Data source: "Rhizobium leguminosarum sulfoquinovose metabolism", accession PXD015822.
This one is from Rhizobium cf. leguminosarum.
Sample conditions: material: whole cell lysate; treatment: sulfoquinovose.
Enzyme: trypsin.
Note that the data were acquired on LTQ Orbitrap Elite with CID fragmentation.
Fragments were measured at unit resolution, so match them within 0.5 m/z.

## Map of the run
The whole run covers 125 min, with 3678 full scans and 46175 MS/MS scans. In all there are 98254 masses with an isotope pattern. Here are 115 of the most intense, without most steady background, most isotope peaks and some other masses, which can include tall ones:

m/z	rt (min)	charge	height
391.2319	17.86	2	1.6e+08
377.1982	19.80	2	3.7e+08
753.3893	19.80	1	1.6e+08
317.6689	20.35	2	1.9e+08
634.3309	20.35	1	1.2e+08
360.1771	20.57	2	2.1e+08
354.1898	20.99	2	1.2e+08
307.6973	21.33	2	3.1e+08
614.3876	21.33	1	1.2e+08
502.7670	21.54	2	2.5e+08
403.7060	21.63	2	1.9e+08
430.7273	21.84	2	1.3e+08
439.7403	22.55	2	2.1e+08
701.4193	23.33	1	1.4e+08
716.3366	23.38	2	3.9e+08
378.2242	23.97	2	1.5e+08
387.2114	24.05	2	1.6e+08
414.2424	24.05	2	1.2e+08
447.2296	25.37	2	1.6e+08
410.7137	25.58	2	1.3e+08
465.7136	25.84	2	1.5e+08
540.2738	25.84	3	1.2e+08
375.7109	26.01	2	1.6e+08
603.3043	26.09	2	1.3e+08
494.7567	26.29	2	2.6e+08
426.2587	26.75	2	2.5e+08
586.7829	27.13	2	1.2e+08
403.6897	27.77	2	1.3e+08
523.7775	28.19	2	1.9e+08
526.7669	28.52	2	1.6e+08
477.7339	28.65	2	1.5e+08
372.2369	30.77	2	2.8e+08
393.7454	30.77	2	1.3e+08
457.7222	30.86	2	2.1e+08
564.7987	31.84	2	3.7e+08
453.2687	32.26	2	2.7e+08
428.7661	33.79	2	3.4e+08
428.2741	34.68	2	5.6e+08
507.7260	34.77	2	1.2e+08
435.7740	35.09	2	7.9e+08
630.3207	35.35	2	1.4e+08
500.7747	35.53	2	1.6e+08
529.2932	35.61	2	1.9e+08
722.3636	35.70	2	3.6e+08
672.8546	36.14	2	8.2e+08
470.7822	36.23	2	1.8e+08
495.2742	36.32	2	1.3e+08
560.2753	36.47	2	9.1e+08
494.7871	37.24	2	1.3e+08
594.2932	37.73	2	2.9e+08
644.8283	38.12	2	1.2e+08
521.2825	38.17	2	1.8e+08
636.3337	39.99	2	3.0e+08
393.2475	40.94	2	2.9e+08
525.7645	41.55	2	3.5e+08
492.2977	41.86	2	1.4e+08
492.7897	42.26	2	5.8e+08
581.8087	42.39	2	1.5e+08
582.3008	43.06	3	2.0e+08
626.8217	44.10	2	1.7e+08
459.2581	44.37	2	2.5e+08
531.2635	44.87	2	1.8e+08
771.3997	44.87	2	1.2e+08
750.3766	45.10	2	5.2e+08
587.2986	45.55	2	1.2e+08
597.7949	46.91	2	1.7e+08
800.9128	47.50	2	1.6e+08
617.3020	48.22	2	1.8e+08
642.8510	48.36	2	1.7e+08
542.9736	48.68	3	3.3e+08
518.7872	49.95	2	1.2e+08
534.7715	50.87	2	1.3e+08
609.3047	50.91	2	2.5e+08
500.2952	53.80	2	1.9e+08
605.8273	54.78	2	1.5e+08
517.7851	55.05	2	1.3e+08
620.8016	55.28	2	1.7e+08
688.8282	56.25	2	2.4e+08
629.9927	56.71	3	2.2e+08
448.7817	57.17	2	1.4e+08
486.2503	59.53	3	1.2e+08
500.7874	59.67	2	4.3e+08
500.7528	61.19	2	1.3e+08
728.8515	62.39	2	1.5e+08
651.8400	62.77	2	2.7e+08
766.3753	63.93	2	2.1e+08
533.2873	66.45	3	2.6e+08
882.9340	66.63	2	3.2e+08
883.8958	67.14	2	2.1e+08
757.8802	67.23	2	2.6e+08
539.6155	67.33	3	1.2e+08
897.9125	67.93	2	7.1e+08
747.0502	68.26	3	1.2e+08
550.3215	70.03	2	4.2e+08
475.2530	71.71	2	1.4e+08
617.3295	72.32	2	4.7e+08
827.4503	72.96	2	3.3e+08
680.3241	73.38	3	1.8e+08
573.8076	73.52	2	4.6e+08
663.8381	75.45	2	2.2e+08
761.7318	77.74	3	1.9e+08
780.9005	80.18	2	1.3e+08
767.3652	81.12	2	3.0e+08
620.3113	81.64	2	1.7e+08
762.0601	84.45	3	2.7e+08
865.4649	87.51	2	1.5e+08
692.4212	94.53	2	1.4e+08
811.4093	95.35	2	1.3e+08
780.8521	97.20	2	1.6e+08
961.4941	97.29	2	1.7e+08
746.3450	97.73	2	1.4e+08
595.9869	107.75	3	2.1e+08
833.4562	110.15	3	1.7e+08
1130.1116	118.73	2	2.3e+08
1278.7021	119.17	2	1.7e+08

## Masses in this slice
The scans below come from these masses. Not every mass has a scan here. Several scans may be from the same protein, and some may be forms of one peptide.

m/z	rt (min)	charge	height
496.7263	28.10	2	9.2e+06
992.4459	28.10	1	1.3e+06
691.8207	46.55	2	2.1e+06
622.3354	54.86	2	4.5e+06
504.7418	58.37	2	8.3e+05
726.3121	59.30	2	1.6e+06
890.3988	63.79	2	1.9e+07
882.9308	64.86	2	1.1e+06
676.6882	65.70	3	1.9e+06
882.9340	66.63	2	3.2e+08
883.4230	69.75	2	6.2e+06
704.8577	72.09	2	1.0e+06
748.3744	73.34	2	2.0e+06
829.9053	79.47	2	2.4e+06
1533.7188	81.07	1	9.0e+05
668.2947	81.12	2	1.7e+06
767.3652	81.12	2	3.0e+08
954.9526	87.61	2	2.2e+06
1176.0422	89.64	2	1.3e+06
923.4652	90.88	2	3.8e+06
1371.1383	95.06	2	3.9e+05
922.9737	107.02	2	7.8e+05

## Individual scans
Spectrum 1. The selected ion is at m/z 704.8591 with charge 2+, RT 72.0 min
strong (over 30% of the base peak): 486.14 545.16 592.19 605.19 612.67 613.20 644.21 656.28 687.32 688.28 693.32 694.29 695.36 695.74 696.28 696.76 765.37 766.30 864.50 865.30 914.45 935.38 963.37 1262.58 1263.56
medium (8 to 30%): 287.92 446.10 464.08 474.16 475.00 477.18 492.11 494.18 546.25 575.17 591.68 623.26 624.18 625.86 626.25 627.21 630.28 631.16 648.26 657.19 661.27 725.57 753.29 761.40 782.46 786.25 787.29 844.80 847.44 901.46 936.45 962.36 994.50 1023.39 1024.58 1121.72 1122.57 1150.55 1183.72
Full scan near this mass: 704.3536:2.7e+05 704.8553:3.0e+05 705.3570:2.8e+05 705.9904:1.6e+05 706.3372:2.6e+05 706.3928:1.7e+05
Putative peptide: SAEWAVAAEYAIK
ID confidence: high, 99%
From: Porin (HLI17_25835, A0A7Y2R9J2, Rhizobium laguerreae)
Marked peaks: {"b3": 287.92, "a4": 446.10, "b4": 474.16, "y4-NH3": 477.18, "y4": 494.18, "b5": 545.16, "b5 M+1": 546.25, "y5": 623.26, "y11 2+": 625.86, "b6-H2O": 626.25, "b6": 644.21, "y12 2+": 661.27, "y6": 694.29, "p-H2O 2+": 695.74, "p-NH3 2+": 696.76, "y7": 765.37, "y7 M+1": 766.30, "b8": 786.25, "y8": 864.50, "y8 M+1": 865.30, "y9": 935.38, "y9 M+1": 936.45, "b12": 1262.58}

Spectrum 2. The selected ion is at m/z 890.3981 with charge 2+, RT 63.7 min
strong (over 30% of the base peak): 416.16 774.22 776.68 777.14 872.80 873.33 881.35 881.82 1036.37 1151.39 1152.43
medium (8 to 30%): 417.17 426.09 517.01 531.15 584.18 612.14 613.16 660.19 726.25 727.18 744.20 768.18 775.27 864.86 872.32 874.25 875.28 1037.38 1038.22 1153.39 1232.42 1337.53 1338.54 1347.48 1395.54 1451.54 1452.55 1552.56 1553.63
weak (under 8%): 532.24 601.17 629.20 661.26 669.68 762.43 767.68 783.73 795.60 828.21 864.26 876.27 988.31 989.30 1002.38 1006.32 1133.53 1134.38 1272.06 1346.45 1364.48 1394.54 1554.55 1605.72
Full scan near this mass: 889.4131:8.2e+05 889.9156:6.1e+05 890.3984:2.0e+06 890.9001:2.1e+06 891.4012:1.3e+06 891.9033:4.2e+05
Putative peptide: QVTGGWDFDNEDGAIR
ID confidence: high, 99%
From: Porin (HLI17_25835, A0A7Y2R9J2, Rhizobium laguerreae)
Marked peaks: {"y4": 416.16, "y4 M+1": 417.17, "b5-NH3": 426.09, "y5": 531.15, "y5 M+1": 532.24, "a6": 601.17, "b6-NH3": 612.14, "b6-NH3 M+1": 613.16, "b6": 629.20, "y6": 660.19, "y6 M+1": 661.26, "y11 2+": 669.68, "b7-H2O": 726.25, "b7": 744.20, "y7": 774.22, "y7 M+1": 775.27, "y14 2+": 776.68, "y8-NH3": 872.32, "b8-H2O": 873.33, "p-H2O 2+": 881.35, "b9-H2O": 988.31, "b9-NH3": 989.30, "b9": 1006.32, "y9": 1036.37, "y9 M+1": 1037.38, "y10-H2O": 1133.53, "y10-NH3": 1134.38, "y10": 1151.39, "y10 M+1": 1152.43, "b11-NH3": 1232.42, "y11": 1337.53, "b12-H2O": 1346.45, "b12-NH3": 1347.48, "b12": 1364.48, "y12": 1394.54, "y13": 1451.54, "y14": 1552.56, "b15": 1605.72}

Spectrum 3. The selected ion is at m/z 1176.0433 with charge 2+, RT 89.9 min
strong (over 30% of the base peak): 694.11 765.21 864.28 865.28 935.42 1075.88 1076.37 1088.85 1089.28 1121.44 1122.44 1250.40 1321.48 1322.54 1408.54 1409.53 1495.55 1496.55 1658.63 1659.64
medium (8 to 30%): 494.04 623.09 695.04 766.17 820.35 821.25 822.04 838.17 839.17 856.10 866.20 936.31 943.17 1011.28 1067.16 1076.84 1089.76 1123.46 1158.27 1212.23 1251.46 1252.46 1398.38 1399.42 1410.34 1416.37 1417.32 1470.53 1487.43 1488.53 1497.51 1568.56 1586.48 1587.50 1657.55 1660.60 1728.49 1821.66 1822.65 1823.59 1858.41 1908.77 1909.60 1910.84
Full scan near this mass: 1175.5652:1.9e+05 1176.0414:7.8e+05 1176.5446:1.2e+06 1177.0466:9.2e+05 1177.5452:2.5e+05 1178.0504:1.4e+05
Compared with scan 1, the neutral mass is about 942.37 Da heavier. Recurring here: scan 1's y4, y5, y6, y7, y8 and y9. Shifted by that mass: scan 1's b4 to 1416.37 (b13 here), b5 to 1487.43 (b14 here), b6 to 1586.48 (b15 here), b8 to 1728.49 (b17 here).
Putative peptide: SSGPNSYYSSAEWAVAAEYAIK
ID confidence: high, 99%
From: Porin (HLI17_25835, A0A7Y2R9J2, Rhizobium laguerreae)
Marked peaks: {"y4": 494.04, "y5": 623.09, "y6": 694.11, "y6 M+1": 695.04, "y7": 765.21, "y7 M+1": 766.17, "b8-H2O": 838.17, "b8": 856.10, "y8": 864.28, "y9": 935.42, "y9 M+1": 936.31, "b9": 943.17, "y20 2+": 1089.28, "y10": 1121.44, "y10 M+1": 1122.44, "b12-H2O": 1212.23, "y11": 1250.40, "y11 M+1": 1251.46, "y12": 1321.48, "y12 M+1": 1322.54, "b13-H2O": 1398.38, "b13-NH3": 1399.42, "y13": 1408.54, "y13 M+1": 1409.53, "b13": 1416.37, "b13 M+1": 1417.32, "b14": 1487.43, "b14 M+1": 1488.53, "y14": 1495.55, "y14 M+1": 1496.55, "b15-H2O": 1568.56, "b15": 1586.48, "b15 M+1": 1587.50, "b16": 1657.55, "y15": 1658.63, "y15 M+1": 1659.64, "b17": 1728.49, "y16": 1821.66, "y16 M+1": 1822.65, "y17": 1908.77, "y17 M+1": 1909.60}

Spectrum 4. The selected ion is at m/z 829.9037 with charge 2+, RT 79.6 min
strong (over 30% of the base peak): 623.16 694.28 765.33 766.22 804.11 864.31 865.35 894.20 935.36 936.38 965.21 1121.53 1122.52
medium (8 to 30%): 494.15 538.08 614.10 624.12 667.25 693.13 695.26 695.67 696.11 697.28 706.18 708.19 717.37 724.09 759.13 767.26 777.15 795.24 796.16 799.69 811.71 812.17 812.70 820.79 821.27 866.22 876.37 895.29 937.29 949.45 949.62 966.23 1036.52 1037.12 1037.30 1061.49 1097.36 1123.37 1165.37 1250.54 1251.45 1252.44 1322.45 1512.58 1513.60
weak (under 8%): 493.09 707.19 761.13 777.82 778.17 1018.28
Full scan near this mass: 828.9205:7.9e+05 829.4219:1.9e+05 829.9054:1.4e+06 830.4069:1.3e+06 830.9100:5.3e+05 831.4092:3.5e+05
Compared with scan 1, this peptide measures about 250.09 Da heavier. Recurring here: scan 1's y4, y5, y6, y7, y8 and y9. Moved by the same mass: scan 1's b3 to 538.08 (b5 here), b4 to 724.09 (b6 here), b5 to 795.24 (b7 here), b6 to 894.20 (b8 here), b12 to 1512.58 (b14 here).
Putative peptide: YSSAEWAVAAEYAIK
ID confidence: high, 99%
From: Porin (HLI17_25835, A0A7Y2R9J2, Rhizobium laguerreae)
Marked peaks: {"y4": 494.15, "b5": 538.08, "y5": 623.16, "y5 M+1": 624.12, "y6": 694.28, "y6 M+1": 695.26, "b6-H2O": 706.18, "b6-H2O M+1": 707.19, "b6": 724.09, "y7": 765.33, "y7 M+1": 766.22, "b7-H2O": 777.15, "b7": 795.24, "b7 M+1": 796.16, "p-H2O 2+": 820.79, "y8": 864.31, "y8 M+1": 865.35, "b8": 894.20, "b8 M+1": 895.29, "y9": 935.36, "y9 M+1": 936.38, "b9": 965.21, "b9 M+1": 966.23, "b10-H2O": 1018.28, "y10": 1121.53, "y10 M+1": 1122.52, "b11": 1165.37, "y11": 1250.54, "y11 M+1": 1251.45, "b14": 1512.58, "b14 M+1": 1513.60}

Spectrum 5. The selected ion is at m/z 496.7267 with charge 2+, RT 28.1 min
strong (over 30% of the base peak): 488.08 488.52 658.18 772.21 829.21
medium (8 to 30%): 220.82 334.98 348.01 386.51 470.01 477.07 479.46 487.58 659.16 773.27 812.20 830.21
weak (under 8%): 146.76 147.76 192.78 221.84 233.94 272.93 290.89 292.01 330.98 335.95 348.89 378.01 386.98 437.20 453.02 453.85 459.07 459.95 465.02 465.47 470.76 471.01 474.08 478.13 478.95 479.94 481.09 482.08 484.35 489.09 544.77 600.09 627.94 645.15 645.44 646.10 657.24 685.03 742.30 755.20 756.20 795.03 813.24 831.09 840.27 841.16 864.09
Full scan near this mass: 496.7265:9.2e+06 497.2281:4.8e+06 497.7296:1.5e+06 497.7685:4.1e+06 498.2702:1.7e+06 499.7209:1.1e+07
Putative peptide: YGNYFGGSK
ID confidence: high, 99%
From: Porin (HLI17_25835, A0A7Y2R9J2, Rhizobium laguerreae)
Marked peaks: {"b2": 220.82, "y2": 233.94, "y3-H2O": 272.93, "y3": 290.89, "y4-NH3": 330.98, "b3": 334.98, "y4": 348.01, "y7 2+": 386.51, "a4": 470.01, "y5-H2O": 477.07, "b4-NH3": 481.09, "p-H2O 2+": 487.58, "p-NH3 2+": 488.52, "b5": 645.15, "y6": 658.18, "y6 M+1": 659.16, "y7-NH3": 755.20, "y7": 772.21, "y7 M+1": 773.27, "y8-NH3": 812.20, "y8-NH3 M+1": 813.24, "y8": 829.21, "y8 M+1": 830.21}

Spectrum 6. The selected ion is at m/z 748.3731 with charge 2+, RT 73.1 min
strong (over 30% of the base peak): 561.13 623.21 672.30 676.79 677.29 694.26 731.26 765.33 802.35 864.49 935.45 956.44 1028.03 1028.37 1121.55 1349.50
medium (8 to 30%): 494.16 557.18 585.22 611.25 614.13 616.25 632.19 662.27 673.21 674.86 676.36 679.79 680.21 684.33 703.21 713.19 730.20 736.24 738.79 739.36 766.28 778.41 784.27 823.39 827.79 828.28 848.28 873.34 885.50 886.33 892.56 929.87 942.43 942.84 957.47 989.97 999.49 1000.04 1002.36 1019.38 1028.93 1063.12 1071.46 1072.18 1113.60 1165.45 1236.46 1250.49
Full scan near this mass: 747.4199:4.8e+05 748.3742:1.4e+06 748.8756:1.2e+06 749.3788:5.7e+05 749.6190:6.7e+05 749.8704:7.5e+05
Relative to scan 1, the neutral mass is about 87.03 Da heavier. The peaks in common include that scan's y4, y5, y6, y7, y8 and y9. Shifted by that mass: that scan's b4 to 561.13 (b5 here), b5 to 632.19 (b6 here), b6 to 731.26 (b7 here), b8 to 873.34 (b9 here), b12 to 1349.50 (b13 here).
Putative peptide: SSAEWAVAAEYAIK
ID confidence: high, 99%
From: Porin (HLI17_25835, A0A7Y2R9J2, Rhizobium laguerreae)
Marked peaks: {"y4": 494.16, "b5": 561.13, "b6-H2O": 614.13, "y5": 623.21, "b6": 632.19, "y6-NH3": 677.29, "y6": 694.26, "b7-H2O": 713.19, "b7": 731.26, "p-H2O 2+": 739.36, "y7": 765.33, "y7 M+1": 766.28, "b8-H2O": 784.27, "b8": 802.35, "y8": 864.49, "b9": 873.34, "y9": 935.45, "b10": 1002.36, "y10": 1121.55, "b11": 1165.45, "b12": 1236.46, "y11": 1250.49, "b13": 1349.50}

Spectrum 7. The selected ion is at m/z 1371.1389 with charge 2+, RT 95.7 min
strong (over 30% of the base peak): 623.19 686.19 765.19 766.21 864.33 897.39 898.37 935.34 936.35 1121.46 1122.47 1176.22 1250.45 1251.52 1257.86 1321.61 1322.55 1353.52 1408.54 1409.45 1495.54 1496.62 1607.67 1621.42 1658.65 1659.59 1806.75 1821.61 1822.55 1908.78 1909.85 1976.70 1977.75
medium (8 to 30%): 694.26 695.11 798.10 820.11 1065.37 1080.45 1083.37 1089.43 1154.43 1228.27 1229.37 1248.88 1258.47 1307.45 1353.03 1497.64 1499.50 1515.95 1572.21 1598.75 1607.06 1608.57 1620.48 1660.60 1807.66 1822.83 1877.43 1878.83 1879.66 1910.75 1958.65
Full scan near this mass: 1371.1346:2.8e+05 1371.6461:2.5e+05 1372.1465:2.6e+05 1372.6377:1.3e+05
Compared with scan 3, this peptide measures about 390.19 Da heavier. Shared peaks include scan 3's y10, y11, y12, y13, y14, y15, y16 and y17. Shifted by that mass: scan 3's b13 to 1806.75 (b17 here), b15 to 1976.70 (b19 here).
Putative peptide: AGVYSSGPNSYYSSAEWAVAAEYAIK
ID confidence: high, 99%
From: Porin (HLI17_25835, A0A7Y2R9J2, Rhizobium laguerreae)
Marked peaks: {"y5": 623.19, "y6": 694.26, "y7": 765.19, "y7 M+1": 766.21, "y8": 864.33, "y9": 935.34, "y9 M+1": 936.35, "b11-H2O": 1065.37, "b11": 1083.37, "y10": 1121.46, "y10 M+1": 1122.47, "y22 2+": 1176.22, "b12-H2O": 1228.27, "b12-NH3": 1229.37, "y11": 1250.45, "y11 M+1": 1251.52, "y24 2+": 1307.45, "y12": 1321.61, "y12 M+1": 1322.55, "y13": 1408.54, "y13 M+1": 1409.45, "y14": 1495.54, "y14 M+1": 1496.62, "b16": 1620.48, "y15": 1658.65, "y15 M+1": 1659.59, "b17": 1806.75, "b17 M+1": 1807.66, "y16": 1821.61, "y16 M+1": 1822.55, "y17": 1908.78, "y17 M+1": 1909.85, "b19-H2O": 1958.65, "b19": 1976.70, "b19 M+1": 1977.75}

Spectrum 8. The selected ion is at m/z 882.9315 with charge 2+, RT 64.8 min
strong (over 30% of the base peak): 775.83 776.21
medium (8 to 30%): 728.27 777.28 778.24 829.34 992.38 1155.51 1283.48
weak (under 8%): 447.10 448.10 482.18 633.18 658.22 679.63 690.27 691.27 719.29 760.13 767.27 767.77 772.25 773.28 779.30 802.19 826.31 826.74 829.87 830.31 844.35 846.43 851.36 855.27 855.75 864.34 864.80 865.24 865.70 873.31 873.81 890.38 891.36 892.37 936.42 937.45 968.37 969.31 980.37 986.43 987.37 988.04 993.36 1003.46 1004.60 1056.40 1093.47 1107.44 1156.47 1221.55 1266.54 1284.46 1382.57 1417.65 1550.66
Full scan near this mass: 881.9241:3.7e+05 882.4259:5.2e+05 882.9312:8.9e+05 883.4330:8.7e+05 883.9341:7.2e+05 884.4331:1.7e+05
Relative to scan 5, this peptide measures about 772.41 Da heavier. The peaks in common include that scan's y6, y7 and y8. Moved by the same mass: that scan's b3 to 1107.44 (b10 here), b5 to 1417.65 (b12 here).
Putative peptide: ITPAVQYYGNYFGGSK
ID confidence: high, 99%
From: Porin (HLI17_25835, A0A7Y2R9J2, Rhizobium laguerreae)
Marked peaks: {"b5": 482.18, "y6": 658.22, "y7": 772.25, "b7": 773.28, "y14 2+": 775.83, "y15 2+": 826.31, "y8": 829.34, "b8": 936.42, "b8 M+1": 937.45, "y9": 992.38, "b10": 1107.44, "y10": 1155.51, "y10 M+1": 1156.47, "y11-NH3": 1266.54, "y11": 1283.48, "y11 M+1": 1284.46, "y12": 1382.57, "b12": 1417.65, "y14": 1550.66}

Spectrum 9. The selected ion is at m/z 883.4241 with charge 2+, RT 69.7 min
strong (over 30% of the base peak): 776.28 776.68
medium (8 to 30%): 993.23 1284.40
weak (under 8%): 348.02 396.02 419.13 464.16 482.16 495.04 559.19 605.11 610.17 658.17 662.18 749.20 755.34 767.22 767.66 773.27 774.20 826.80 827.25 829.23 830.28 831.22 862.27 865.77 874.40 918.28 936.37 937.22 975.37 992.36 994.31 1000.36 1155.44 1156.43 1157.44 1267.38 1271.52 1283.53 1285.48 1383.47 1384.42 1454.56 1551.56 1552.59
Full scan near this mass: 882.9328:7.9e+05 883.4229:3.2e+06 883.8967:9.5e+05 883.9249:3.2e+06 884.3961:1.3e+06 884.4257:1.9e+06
Against scan 8, the neutral mass is about 0.99 Da heavier. Recurring here: that scan's b5, b8, y6 and y14 2+.
Putative peptide: ITPAVQYYGN[Deamidated]YFGGSK
ID confidence: medium, 75%
From: Porin (HLI17_25835, A0A7Y2R9J2, Rhizobium laguerreae), if the peptide is right
Marked peaks: {"y4": 348.02, "b5-H2O": 464.16, "b5": 482.16, "y6": 658.17, "y14-H2O 2+": 767.22, "y14 2+": 776.28, "y8": 830.28, "y8 M+1": 831.22, "b8": 936.37, "b8 M+1": 937.22, "y9": 993.23, "y9 M+1": 994.31, "y10": 1156.43, "y10 M+1": 1157.44, "y11-NH3": 1267.38, "y11": 1284.40, "y11 M+1": 1285.48, "y12": 1383.47, "y12 M+1": 1384.42, "y14": 1551.56, "y14 M+1": 1552.59}

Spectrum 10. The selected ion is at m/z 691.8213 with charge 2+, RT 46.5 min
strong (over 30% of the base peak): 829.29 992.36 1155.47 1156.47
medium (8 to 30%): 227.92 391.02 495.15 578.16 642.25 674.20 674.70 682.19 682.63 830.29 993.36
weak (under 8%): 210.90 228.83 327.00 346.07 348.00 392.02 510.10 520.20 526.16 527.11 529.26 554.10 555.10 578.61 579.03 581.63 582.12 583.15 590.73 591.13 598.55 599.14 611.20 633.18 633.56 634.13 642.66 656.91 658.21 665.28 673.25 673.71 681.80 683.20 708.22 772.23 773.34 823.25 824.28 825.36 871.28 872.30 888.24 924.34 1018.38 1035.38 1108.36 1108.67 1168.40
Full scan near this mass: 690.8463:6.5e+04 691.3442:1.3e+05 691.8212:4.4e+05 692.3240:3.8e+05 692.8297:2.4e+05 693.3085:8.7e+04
Compared with scan 8, the neutral mass is about 382.22 Da lighter. Shared peaks include scan 8's y6, y7, y8, y9 and y10. Moved by the same mass: that scan's b7 to 391.02 (b3 here), b8 to 554.10 (b4 here), b12 to 1035.38 (b8 here).
Putative peptide: VQYYGNYFGGSK
ID confidence: high, 99%
From: Porin (HLI17_25835, A0A7Y2R9J2, Rhizobium laguerreae)
Marked peaks: {"b2-NH3": 210.90, "b2": 227.92, "y4": 348.00, "b3": 391.02, "b3 M+1": 392.02, "y5": 495.15, "a4": 526.16, "b4": 554.10, "b4 M+1": 555.10, "y10 2+": 578.16, "a5": 583.15, "b5": 611.20, "y11 2+": 642.25, "y6": 658.21, "p-H2O 2+": 682.63, "b6-NH3": 708.22, "y7": 772.23, "y7 M+1": 773.34, "y8": 829.29, "y8 M+1": 830.29, "b7-NH3": 871.28, "b7-NH3 M+1": 872.30, "b7": 888.24, "y9": 992.36, "y9 M+1": 993.36, "b8-NH3": 1018.38, "b8": 1035.38, "y10": 1155.47, "y10 M+1": 1156.47}

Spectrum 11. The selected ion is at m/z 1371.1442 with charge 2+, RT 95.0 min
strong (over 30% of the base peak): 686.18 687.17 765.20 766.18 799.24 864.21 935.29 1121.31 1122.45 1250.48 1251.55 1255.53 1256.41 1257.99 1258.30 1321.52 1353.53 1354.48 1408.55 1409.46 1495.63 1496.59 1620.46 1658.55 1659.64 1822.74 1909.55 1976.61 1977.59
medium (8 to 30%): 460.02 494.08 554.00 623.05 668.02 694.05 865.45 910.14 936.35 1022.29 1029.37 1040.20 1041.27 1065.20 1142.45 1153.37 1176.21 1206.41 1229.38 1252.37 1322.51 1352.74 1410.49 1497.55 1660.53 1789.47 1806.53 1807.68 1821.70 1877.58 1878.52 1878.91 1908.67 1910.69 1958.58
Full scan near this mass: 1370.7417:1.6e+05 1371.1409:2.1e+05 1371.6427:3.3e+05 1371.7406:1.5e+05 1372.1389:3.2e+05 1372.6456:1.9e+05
The same precursor as scan 7. Recurring here: scan 7's y10, y11, y12, y13, y14, y15, y16 and y17.
Putative peptide: AGVYSSGPNSYYSSAEWAVAAEYAIK
ID confidence: high, 99%
From: Porin (HLI17_25835, A0A7Y2R9J2, Rhizobium laguerreae)
Marked peaks: {"b5-H2O": 460.02, "y4": 494.08, "y5": 623.05, "y6": 694.05, "y7": 765.20, "y8": 864.21, "y9": 935.29, "y9 M+1": 936.35, "b11-H2O": 1065.20, "y10": 1121.31, "y10 M+1": 1122.45, "b12-NH3": 1229.38, "y11": 1250.48, "y12": 1321.52, "y12 M+1": 1322.51, "y13": 1408.55, "y13 M+1": 1409.46, "y14": 1495.63, "y14 M+1": 1496.59, "b16": 1620.46, "y15": 1658.55, "y15 M+1": 1659.64, "b17-NH3": 1789.47, "b17": 1806.53, "b17 M+1": 1807.68, "y16": 1821.70, "b18": 1877.58, "b18 M+1": 1878.52, "y17": 1908.67, "b19-H2O": 1958.58, "b19": 1976.61}

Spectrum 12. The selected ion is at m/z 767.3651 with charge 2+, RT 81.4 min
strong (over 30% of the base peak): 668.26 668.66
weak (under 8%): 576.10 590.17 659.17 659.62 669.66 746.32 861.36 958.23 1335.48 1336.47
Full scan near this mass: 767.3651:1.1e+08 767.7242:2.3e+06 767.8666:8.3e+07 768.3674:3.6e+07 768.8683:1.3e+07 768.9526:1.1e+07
Putative peptide: VVPDDFDGLGDAWK
ID confidence: fairly high, 90%
From: Porin (HLI17_25835, A0A7Y2R9J2, Rhizobium laguerreae)
Marked peaks: {"y5": 576.10, "y12 2+": 668.26, "y7": 746.32, "y8": 861.36, "y12": 1335.48, "y12 M+1": 1336.47}

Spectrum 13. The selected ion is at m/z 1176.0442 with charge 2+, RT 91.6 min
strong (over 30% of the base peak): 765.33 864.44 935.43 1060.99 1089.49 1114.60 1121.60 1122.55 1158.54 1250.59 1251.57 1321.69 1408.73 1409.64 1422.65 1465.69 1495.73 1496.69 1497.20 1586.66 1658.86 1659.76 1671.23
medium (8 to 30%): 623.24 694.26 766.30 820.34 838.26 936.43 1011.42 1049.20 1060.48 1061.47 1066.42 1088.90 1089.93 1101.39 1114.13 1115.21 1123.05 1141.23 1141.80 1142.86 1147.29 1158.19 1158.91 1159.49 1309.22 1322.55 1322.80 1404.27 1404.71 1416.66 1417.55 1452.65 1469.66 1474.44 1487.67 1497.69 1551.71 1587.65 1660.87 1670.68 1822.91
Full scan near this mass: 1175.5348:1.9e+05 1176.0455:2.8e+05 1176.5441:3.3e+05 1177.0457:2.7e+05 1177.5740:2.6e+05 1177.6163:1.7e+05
Same precursor as scan 3, but 2 min later. Shared peaks include scan 3's y9, y10, y11, y12, y13, y14, y15 and y20 2+.
Putative peptide: SSGPNSYYSSAEWAVAAEYAIK
ID confidence: high, 99%
From: Porin (HLI17_25835, A0A7Y2R9J2, Rhizobium laguerreae)
Marked peaks: {"y5": 623.24, "y6": 694.26, "y7": 765.33, "y7 M+1": 766.30, "b8-H2O": 838.26, "y8": 864.44, "y9": 935.43, "y9 M+1": 936.43, "y19 2+": 1060.99, "y20 2+": 1089.49, "b11": 1101.39, "y10": 1121.60, "y11": 1250.59, "y11 M+1": 1251.57, "y12": 1321.69, "y12 M+1": 1322.55, "y13": 1408.73, "y13 M+1": 1409.64, "b13": 1416.66, "b13 M+1": 1417.55, "b14-H2O": 1469.66, "b14": 1487.67, "y14": 1495.73, "y14 M+1": 1496.69, "b15": 1586.66, "b15 M+1": 1587.65, "y15": 1658.86, "y15 M+1": 1659.76}

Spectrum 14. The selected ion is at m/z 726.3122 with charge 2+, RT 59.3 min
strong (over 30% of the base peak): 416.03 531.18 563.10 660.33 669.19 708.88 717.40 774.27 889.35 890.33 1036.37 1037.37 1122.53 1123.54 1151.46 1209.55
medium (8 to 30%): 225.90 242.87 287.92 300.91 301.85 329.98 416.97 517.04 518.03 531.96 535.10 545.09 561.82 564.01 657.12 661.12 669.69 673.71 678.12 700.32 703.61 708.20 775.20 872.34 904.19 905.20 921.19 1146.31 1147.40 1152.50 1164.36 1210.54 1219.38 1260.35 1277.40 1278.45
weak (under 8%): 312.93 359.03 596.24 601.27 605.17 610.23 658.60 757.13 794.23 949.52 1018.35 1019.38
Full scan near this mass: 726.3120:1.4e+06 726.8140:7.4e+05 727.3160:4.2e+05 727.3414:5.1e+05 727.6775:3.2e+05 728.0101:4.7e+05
Against scan 2, the neutral mass is about 328.17 Da lighter. Shared peaks include that scan's y5, y6, y7, y9, y10 and y11 2+. Moved by the same mass: scan 2's b6 to 300.91 (b3 here), b7 to 416.03 (b4 here), b9 to 678.12 (b6 here), b15 to 1277.40 (b12 here).
Putative peptide: GGWDFDNEDGAIR
ID confidence: high, 99%
From: Porin (HLI17_25835, A0A7Y2R9J2, Rhizobium laguerreae)
Marked peaks: {"b3": 300.91, "y3": 359.03, "b4": 416.03, "b4 M+1": 416.97, "y5": 531.18, "a5": 535.10, "b5-H2O": 545.09, "b5": 563.10, "b5 M+1": 564.01, "y6": 660.33, "y11 2+": 669.19, "b6": 678.12, "p-H2O 2+": 717.40, "y7-NH3": 757.13, "y7": 774.27, "y8-NH3": 872.34, "y8": 889.35, "y8 M+1": 890.33, "b8-NH3": 904.19, "b8-NH3 M+1": 905.20, "b8": 921.19, "y9": 1036.37, "y9 M+1": 1037.37, "b11-H2O": 1146.31, "b11-NH3": 1147.40, "y10": 1151.46, "y10 M+1": 1152.50, "b11": 1164.36, "b12-NH3": 1260.35, "b12": 1277.40, "b12 M+1": 1278.45}

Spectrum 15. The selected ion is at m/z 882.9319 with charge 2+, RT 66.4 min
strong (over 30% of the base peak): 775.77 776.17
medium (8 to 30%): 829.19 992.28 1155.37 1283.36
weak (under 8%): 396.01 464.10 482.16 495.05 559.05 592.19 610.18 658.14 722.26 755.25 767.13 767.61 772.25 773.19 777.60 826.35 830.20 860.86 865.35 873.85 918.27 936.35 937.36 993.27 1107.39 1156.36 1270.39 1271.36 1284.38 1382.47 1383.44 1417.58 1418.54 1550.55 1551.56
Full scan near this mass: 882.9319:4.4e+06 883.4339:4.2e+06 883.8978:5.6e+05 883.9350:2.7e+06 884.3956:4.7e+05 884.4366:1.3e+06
Same precursor as scan 8, but 2 min later. The peaks in common include scan 8's y8, y9, y10, y11, y12, y14, y14 2+ and y15 2+.
Putative peptide: ITPAVQYYGNYFGGSK
ID confidence: high, 99%
From: Porin (HLI17_25835, A0A7Y2R9J2, Rhizobium laguerreae)
Marked peaks: {"b5-H2O": 464.10, "b5": 482.16, "y5": 495.05, "b6-H2O": 592.19, "b6": 610.18, "y6": 658.14, "y7": 772.25, "b7": 773.19, "y14 2+": 775.77, "y15 2+": 826.35, "y8": 829.19, "y8 M+1": 830.20, "b8-H2O": 918.27, "b8": 936.35, "b8 M+1": 937.36, "y9": 992.28, "b10": 1107.39, "y10": 1155.37, "y10 M+1": 1156.36, "y11": 1283.36, "y11 M+1": 1284.38, "y12": 1382.47, "y12 M+1": 1383.44, "y14": 1550.55, "y14 M+1": 1551.56}

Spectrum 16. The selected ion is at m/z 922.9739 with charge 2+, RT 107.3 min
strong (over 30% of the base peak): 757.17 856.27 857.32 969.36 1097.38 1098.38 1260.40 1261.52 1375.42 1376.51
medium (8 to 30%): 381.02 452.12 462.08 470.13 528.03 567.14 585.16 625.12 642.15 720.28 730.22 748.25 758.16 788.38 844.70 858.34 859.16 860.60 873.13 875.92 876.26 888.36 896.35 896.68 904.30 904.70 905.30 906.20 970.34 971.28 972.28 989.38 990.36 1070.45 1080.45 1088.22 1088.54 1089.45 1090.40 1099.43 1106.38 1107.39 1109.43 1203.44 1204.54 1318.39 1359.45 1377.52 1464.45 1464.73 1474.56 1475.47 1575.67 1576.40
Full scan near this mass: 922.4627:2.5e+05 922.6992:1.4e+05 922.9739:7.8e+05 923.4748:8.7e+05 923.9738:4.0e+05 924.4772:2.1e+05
Putative peptide: VGLTVDYQIVDNFYAK
ID confidence: high, 99%
From: Porin (HLI17_25835, A0A7Y2R9J2, Rhizobium laguerreae)
Marked peaks: {"y3": 381.02, "b5-H2O": 452.12, "b5": 470.13, "y4": 528.03, "b6-H2O": 567.14, "b6": 585.16, "y5-NH3": 625.12, "y5": 642.15, "a7": 720.28, "b7-H2O": 730.22, "b7": 748.25, "y6": 757.17, "y6 M+1": 758.16, "y13 2+": 788.38, "y14 2+": 844.70, "y7": 856.27, "y7 M+1": 857.32, "b8": 876.26, "y8": 969.36, "y8 M+1": 970.34, "b9": 989.38, "b9 M+1": 990.36, "b10-H2O": 1070.45, "b10": 1088.54, "b10 M+1": 1089.45, "y9": 1097.38, "y9 M+1": 1098.38, "b11": 1203.44, "b11 M+1": 1204.54, "y10": 1260.40, "y10 M+1": 1261.52, "y11": 1375.42, "y11 M+1": 1376.51, "b13": 1464.45, "y12": 1474.56, "y12 M+1": 1475.47, "y13": 1575.67}

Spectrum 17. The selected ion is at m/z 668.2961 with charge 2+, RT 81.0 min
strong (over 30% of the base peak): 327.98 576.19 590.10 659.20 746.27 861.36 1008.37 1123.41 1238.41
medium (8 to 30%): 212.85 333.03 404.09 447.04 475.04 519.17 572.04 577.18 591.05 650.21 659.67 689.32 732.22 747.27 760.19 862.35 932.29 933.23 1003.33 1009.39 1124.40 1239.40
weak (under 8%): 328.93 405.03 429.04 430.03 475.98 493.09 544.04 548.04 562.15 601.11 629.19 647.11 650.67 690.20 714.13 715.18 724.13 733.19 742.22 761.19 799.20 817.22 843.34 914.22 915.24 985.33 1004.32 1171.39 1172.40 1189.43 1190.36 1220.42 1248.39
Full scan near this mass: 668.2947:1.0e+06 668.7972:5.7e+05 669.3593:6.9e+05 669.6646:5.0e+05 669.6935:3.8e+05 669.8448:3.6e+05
Compared with scan 12, the neutral mass is about 198.14 Da lighter. The two peak together, so the shorter may have broken off the longer in the ion source. Shared peaks include that scan's y5, y7 and y8.
Putative peptide: PDDFDGLGDAWK
ID confidence: high, 99%
From: Porin (HLI17_25835, A0A7Y2R9J2, Rhizobium laguerreae)
Marked peaks: {"b2": 212.85, "b3": 327.98, "y2": 333.03, "y3": 404.09, "y3 M+1": 405.03, "a4": 447.04, "b4": 475.04, "b4 M+1": 475.98, "y4": 519.17, "b5-H2O": 572.04, "y5": 576.19, "y5 M+1": 577.18, "b5": 590.10, "b5 M+1": 591.05, "b6-H2O": 629.19, "b6": 647.11, "p-H2O 2+": 659.20, "y6": 689.32, "y6 M+1": 690.20, "a7": 732.22, "b7-H2O": 742.22, "y7": 746.27, "y7 M+1": 747.27, "b7": 760.19, "b7 M+1": 761.19, "b8-H2O": 799.20, "b8": 817.22, "y8-H2O": 843.34, "y8": 861.36, "y8 M+1": 862.35, "b9-H2O": 914.22, "b9": 932.29, "b9 M+1": 933.23, "b10-H2O": 985.33, "b10": 1003.33, "b10 M+1": 1004.32, "y9": 1008.37, "y9 M+1": 1009.39, "y10": 1123.41, "y10 M+1": 1124.40, "b11-H2O": 1171.39, "b11-H2O M+1": 1172.40, "b11": 1189.43, "b11 M+1": 1190.36, "y11-H2O": 1220.42, "y11": 1238.41, "y11 M+1": 1239.40}

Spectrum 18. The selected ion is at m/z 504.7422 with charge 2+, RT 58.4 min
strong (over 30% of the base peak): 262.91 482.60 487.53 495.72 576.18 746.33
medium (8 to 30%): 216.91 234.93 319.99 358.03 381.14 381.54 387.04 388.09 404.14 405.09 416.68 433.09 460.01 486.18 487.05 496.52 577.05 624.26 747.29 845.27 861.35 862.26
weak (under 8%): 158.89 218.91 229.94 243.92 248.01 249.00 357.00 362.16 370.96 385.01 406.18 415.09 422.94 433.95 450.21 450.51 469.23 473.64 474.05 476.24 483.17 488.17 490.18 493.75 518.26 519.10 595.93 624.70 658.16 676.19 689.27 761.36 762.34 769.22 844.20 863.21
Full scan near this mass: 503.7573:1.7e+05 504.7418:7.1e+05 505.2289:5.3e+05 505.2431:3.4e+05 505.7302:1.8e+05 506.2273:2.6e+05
Relative to scan 17, this peptide measures about 327.11 Da lighter. Recurring here: scan 17's y3, y4, y5, y6, y7 and y8. Shifted by that mass: that scan's b5 to 262.91 (b2 here), b6 to 319.99 (b3 here), b7 to 433.09 (b4 here), b8 to 490.18 (b5 here), b10 to 676.19 (b7 here).
Putative peptide: FDGLGDAWK
ID confidence: high, 99%
From: Porin (HLI17_25835, A0A7Y2R9J2, Rhizobium laguerreae)
Marked peaks: {"a2": 234.93, "b2": 262.91, "b3": 319.99, "y3-NH3": 387.04, "y3-NH3 M+1": 388.09, "y3": 404.14, "a4": 405.09, "b4-H2O": 415.09, "b4": 433.09, "b4 M+1": 433.95, "b5": 490.18, "p-H2O 2+": 495.72, "y4": 519.10, "y5": 576.18, "y5 M+1": 577.05, "b7-H2O": 658.16, "b7": 676.19, "y6": 689.27, "y7": 746.33, "y7 M+1": 747.29, "y8": 861.35}

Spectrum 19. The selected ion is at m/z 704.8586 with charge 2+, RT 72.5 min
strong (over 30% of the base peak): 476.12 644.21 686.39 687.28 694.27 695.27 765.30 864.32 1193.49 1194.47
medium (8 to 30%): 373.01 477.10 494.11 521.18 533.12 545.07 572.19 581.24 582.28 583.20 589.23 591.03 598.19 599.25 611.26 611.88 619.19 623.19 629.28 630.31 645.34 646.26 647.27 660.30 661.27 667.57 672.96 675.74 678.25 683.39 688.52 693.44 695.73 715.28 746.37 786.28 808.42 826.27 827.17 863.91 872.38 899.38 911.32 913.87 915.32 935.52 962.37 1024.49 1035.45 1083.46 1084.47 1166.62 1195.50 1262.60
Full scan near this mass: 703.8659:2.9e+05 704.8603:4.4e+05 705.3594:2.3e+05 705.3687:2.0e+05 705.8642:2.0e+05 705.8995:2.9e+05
Same precursor as scan 1. Shared peaks include that scan's b12, y4, y5, y6, y7, y8, y9 and y12 2+.
Putative peptide: SAEWAVAAEYAIK
ID confidence: high, 99%
From: Porin (HLI17_25835, A0A7Y2R9J2, Rhizobium laguerreae)
Marked peaks: {"y4-H2O": 476.12, "y4-H2O M+1": 477.10, "y4": 494.11, "b5": 545.07, "y5": 623.19, "b6": 644.21, "b6 M+1": 645.34, "y12 2+": 661.27, "y6": 694.27, "p-H2O 2+": 695.73, "b7": 715.28, "y7": 765.30, "b8": 786.28, "y8": 864.32, "b9": 915.32, "y9": 935.52, "b12": 1262.60}

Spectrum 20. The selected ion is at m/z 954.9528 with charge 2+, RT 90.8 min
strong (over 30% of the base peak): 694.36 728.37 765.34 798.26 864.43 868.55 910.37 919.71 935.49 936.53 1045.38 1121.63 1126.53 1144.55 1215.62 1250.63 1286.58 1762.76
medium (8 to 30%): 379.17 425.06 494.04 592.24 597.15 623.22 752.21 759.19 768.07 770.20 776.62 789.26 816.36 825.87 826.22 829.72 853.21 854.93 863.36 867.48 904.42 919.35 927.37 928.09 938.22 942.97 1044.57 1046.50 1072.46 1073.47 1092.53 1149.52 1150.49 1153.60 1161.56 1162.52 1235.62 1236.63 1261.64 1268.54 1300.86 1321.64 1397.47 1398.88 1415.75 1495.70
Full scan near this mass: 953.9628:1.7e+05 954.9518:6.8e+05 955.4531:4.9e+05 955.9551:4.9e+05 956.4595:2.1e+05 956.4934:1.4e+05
Against scan 4, the neutral mass is about 250.10 Da heavier. The peaks in common include that scan's y5, y6, y7, y8, y9, y10 and y11. Shifted by that mass: that scan's b7 to 1045.38 (b9 here), b8 to 1144.55 (b10 here), b9 to 1215.62 (b11 here), b14 to 1762.76 (b16 here).
Putative peptide: SYYSSAEWAVAAEYAIK
ID confidence: high, 99%
From: Porin (HLI17_25835, A0A7Y2R9J2, Rhizobium laguerreae)
Marked peaks: {"y5": 623.22, "y6": 694.36, "y7": 765.34, "b7-H2O": 770.20, "y8": 864.43, "y9": 935.49, "b9": 1045.38, "b9 M+1": 1046.50, "y10": 1121.63, "b10-H2O": 1126.53, "b10": 1144.55, "b11": 1215.62, "y11": 1250.63, "b12-H2O": 1268.54, "b12": 1286.58, "y12": 1321.64, "y14": 1495.70, "b16": 1762.76}

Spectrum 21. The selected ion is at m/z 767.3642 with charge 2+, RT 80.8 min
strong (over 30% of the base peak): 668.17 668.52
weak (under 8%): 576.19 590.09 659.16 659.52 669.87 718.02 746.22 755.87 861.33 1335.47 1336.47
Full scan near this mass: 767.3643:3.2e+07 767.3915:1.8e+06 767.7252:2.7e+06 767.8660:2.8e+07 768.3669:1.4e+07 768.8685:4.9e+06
Same precursor as scan 12. Shared peaks include that scan's y5, y7, y12 and y12 2+.
Putative peptide: VVPDDFDGLGDAWK
ID confidence: fairly high, 90%
From: Porin (HLI17_25835, A0A7Y2R9J2, Rhizobium laguerreae)
Marked peaks: {"y5": 576.19, "y12-H2O 2+": 659.16, "y12 2+": 668.17, "y7": 746.22, "y12": 1335.47, "y12 M+1": 1336.47}

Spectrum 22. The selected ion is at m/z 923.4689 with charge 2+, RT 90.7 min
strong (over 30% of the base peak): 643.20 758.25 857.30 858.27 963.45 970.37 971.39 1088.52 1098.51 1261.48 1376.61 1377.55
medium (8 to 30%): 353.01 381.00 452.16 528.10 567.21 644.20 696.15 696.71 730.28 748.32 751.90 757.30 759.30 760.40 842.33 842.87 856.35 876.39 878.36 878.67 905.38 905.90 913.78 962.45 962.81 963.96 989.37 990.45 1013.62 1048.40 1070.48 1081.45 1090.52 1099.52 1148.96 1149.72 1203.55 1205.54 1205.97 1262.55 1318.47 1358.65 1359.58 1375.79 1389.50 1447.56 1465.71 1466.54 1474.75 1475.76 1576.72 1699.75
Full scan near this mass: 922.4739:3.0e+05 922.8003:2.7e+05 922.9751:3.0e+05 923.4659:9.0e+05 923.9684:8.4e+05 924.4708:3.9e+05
Relative to scan 16, the neutral mass is about 0.99 Da heavier. Shared peaks include that scan's b7, b8, b9, b10, b11, y3 and y4.
Putative peptide: VGLTVDYQIVDN[Deamidated]FYAK
ID confidence: high, 99%
From: Porin (HLI17_25835, A0A7Y2R9J2, Rhizobium laguerreae)
Marked peaks: {"y3": 381.00, "b5-H2O": 452.16, "y4": 528.10, "b6-H2O": 567.21, "y5": 643.20, "y5 M+1": 644.20, "b7-H2O": 730.28, "b7": 748.32, "y6": 758.25, "y6 M+1": 759.30, "y7": 857.30, "y7 M+1": 858.27, "b8": 876.39, "y8": 970.37, "y8 M+1": 971.39, "b9": 989.37, "b9 M+1": 990.45, "b10-H2O": 1070.48, "y9-NH3": 1081.45, "b10": 1088.52, "y9": 1098.51, "y9 M+1": 1099.52, "b11": 1203.55, "y10": 1261.48, "y10 M+1": 1262.55, "b12": 1318.47, "y11": 1376.61, "y11 M+1": 1377.55, "b13-H2O": 1447.56, "b13": 1465.71, "b13 M+1": 1466.54, "y12": 1475.76, "y13": 1576.72, "b15": 1699.75}

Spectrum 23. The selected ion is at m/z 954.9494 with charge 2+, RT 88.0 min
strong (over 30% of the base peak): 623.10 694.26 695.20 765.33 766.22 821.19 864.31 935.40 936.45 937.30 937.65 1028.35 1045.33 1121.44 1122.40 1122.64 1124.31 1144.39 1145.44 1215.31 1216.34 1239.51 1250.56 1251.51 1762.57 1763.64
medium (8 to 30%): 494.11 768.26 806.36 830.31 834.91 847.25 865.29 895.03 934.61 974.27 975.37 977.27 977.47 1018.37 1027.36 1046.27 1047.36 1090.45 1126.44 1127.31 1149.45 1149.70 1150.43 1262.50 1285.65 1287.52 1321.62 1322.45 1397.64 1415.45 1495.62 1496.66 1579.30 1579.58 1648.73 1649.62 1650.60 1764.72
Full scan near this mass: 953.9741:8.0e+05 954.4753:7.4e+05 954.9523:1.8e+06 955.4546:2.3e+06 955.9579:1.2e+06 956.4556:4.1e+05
Same precursor as scan 20, but 3 min earlier. The peaks in common include scan 20's y6, y7, y8, y9, y10, y11, y12 and y14.
Putative peptide: SYYSSAEWAVAAEYAIK
ID confidence: high, 99%
From: Porin (HLI17_25835, A0A7Y2R9J2, Rhizobium laguerreae)
Marked peaks: {"y4": 494.11, "y5": 623.10, "y6": 694.26, "y6 M+1": 695.20, "y7": 765.33, "y15 2+": 830.31, "y8-NH3": 847.25, "y8": 864.31, "y8 M+1": 865.29, "y9": 935.40, "y9 M+1": 936.45, "b8": 974.27, "b9-H2O": 1027.36, "b9": 1045.33, "b9 M+1": 1046.27, "y10": 1121.44, "y10 M+1": 1122.40, "b10-H2O": 1126.44, "b10": 1144.39, "b10 M+1": 1145.44, "b11": 1215.31, "y11": 1250.56, "y12": 1321.62, "y12 M+1": 1322.45, "b13": 1415.45, "y14": 1495.62, "y14 M+1": 1496.66, "b15": 1649.62, "b15 M+1": 1650.60, "b16": 1762.57}

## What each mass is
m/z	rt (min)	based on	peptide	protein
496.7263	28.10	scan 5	YGNYFGGSK	Porin (A0A7Y2R9J2)
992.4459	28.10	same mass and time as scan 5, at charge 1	YGNYFGGSK	Porin (A0A7Y2R9J2)
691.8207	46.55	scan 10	VQYYGNYFGGSK	Porin (A0A7Y2R9J2)
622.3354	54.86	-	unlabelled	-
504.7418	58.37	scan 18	FDGLGDAWK	Porin (A0A7Y2R9J2)
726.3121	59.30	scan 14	GGWDFDNEDGAIR	Porin (A0A7Y2R9J2)
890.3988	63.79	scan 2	QVTGGWDFDNEDGAIR	Porin (A0A7Y2R9J2)
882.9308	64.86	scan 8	ITPAVQYYGNYFGGSK	Porin (A0A7Y2R9J2)
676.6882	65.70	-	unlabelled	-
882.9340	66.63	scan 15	ITPAVQYYGNYFGGSK	Porin (A0A7Y2R9J2)
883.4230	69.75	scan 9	ITPAVQYYGN[Deamidated]YFGGSK (uncertain)	Porin (A0A7Y2R9J2), if the peptide is right
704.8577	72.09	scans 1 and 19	SAEWAVAAEYAIK	Porin (A0A7Y2R9J2)
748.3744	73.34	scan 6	SSAEWAVAAEYAIK	Porin (A0A7Y2R9J2)
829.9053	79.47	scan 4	YSSAEWAVAAEYAIK	Porin (A0A7Y2R9J2)
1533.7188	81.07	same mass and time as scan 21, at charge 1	VVPDDFDGLGDAWK	Porin (A0A7Y2R9J2)
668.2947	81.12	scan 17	PDDFDGLGDAWK	Porin (A0A7Y2R9J2)
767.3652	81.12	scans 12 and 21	VVPDDFDGLGDAWK	Porin (A0A7Y2R9J2)
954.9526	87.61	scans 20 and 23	SYYSSAEWAVAAEYAIK	Porin (A0A7Y2R9J2)
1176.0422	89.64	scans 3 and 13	SSGPNSYYSSAEWAVAAEYAIK	Porin (A0A7Y2R9J2)
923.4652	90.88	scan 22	VGLTVDYQIVDN[Deamidated]FYAK	Porin (A0A7Y2R9J2)
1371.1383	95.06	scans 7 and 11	AGVYSSGPNSYYSSAEWAVAAEYAIK	Porin (A0A7Y2R9J2)
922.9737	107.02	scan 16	VGLTVDYQIVDNFYAK	Porin (A0A7Y2R9J2)

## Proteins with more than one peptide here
- Scans 1, 2, 3, 4, 5, 6, 7, 8, 10, 11, 12, 13, 14, 15, 16, 17, 18, 19, 20, 21, 22 and 23: 15 peptides of Porin (HLI17_25835, A0A7Y2R9J2, Rhizobium laguerreae). These scans cover residues 208-223, 238-263 and 270-315 of its 340 residues. Scan 9 may belong here too.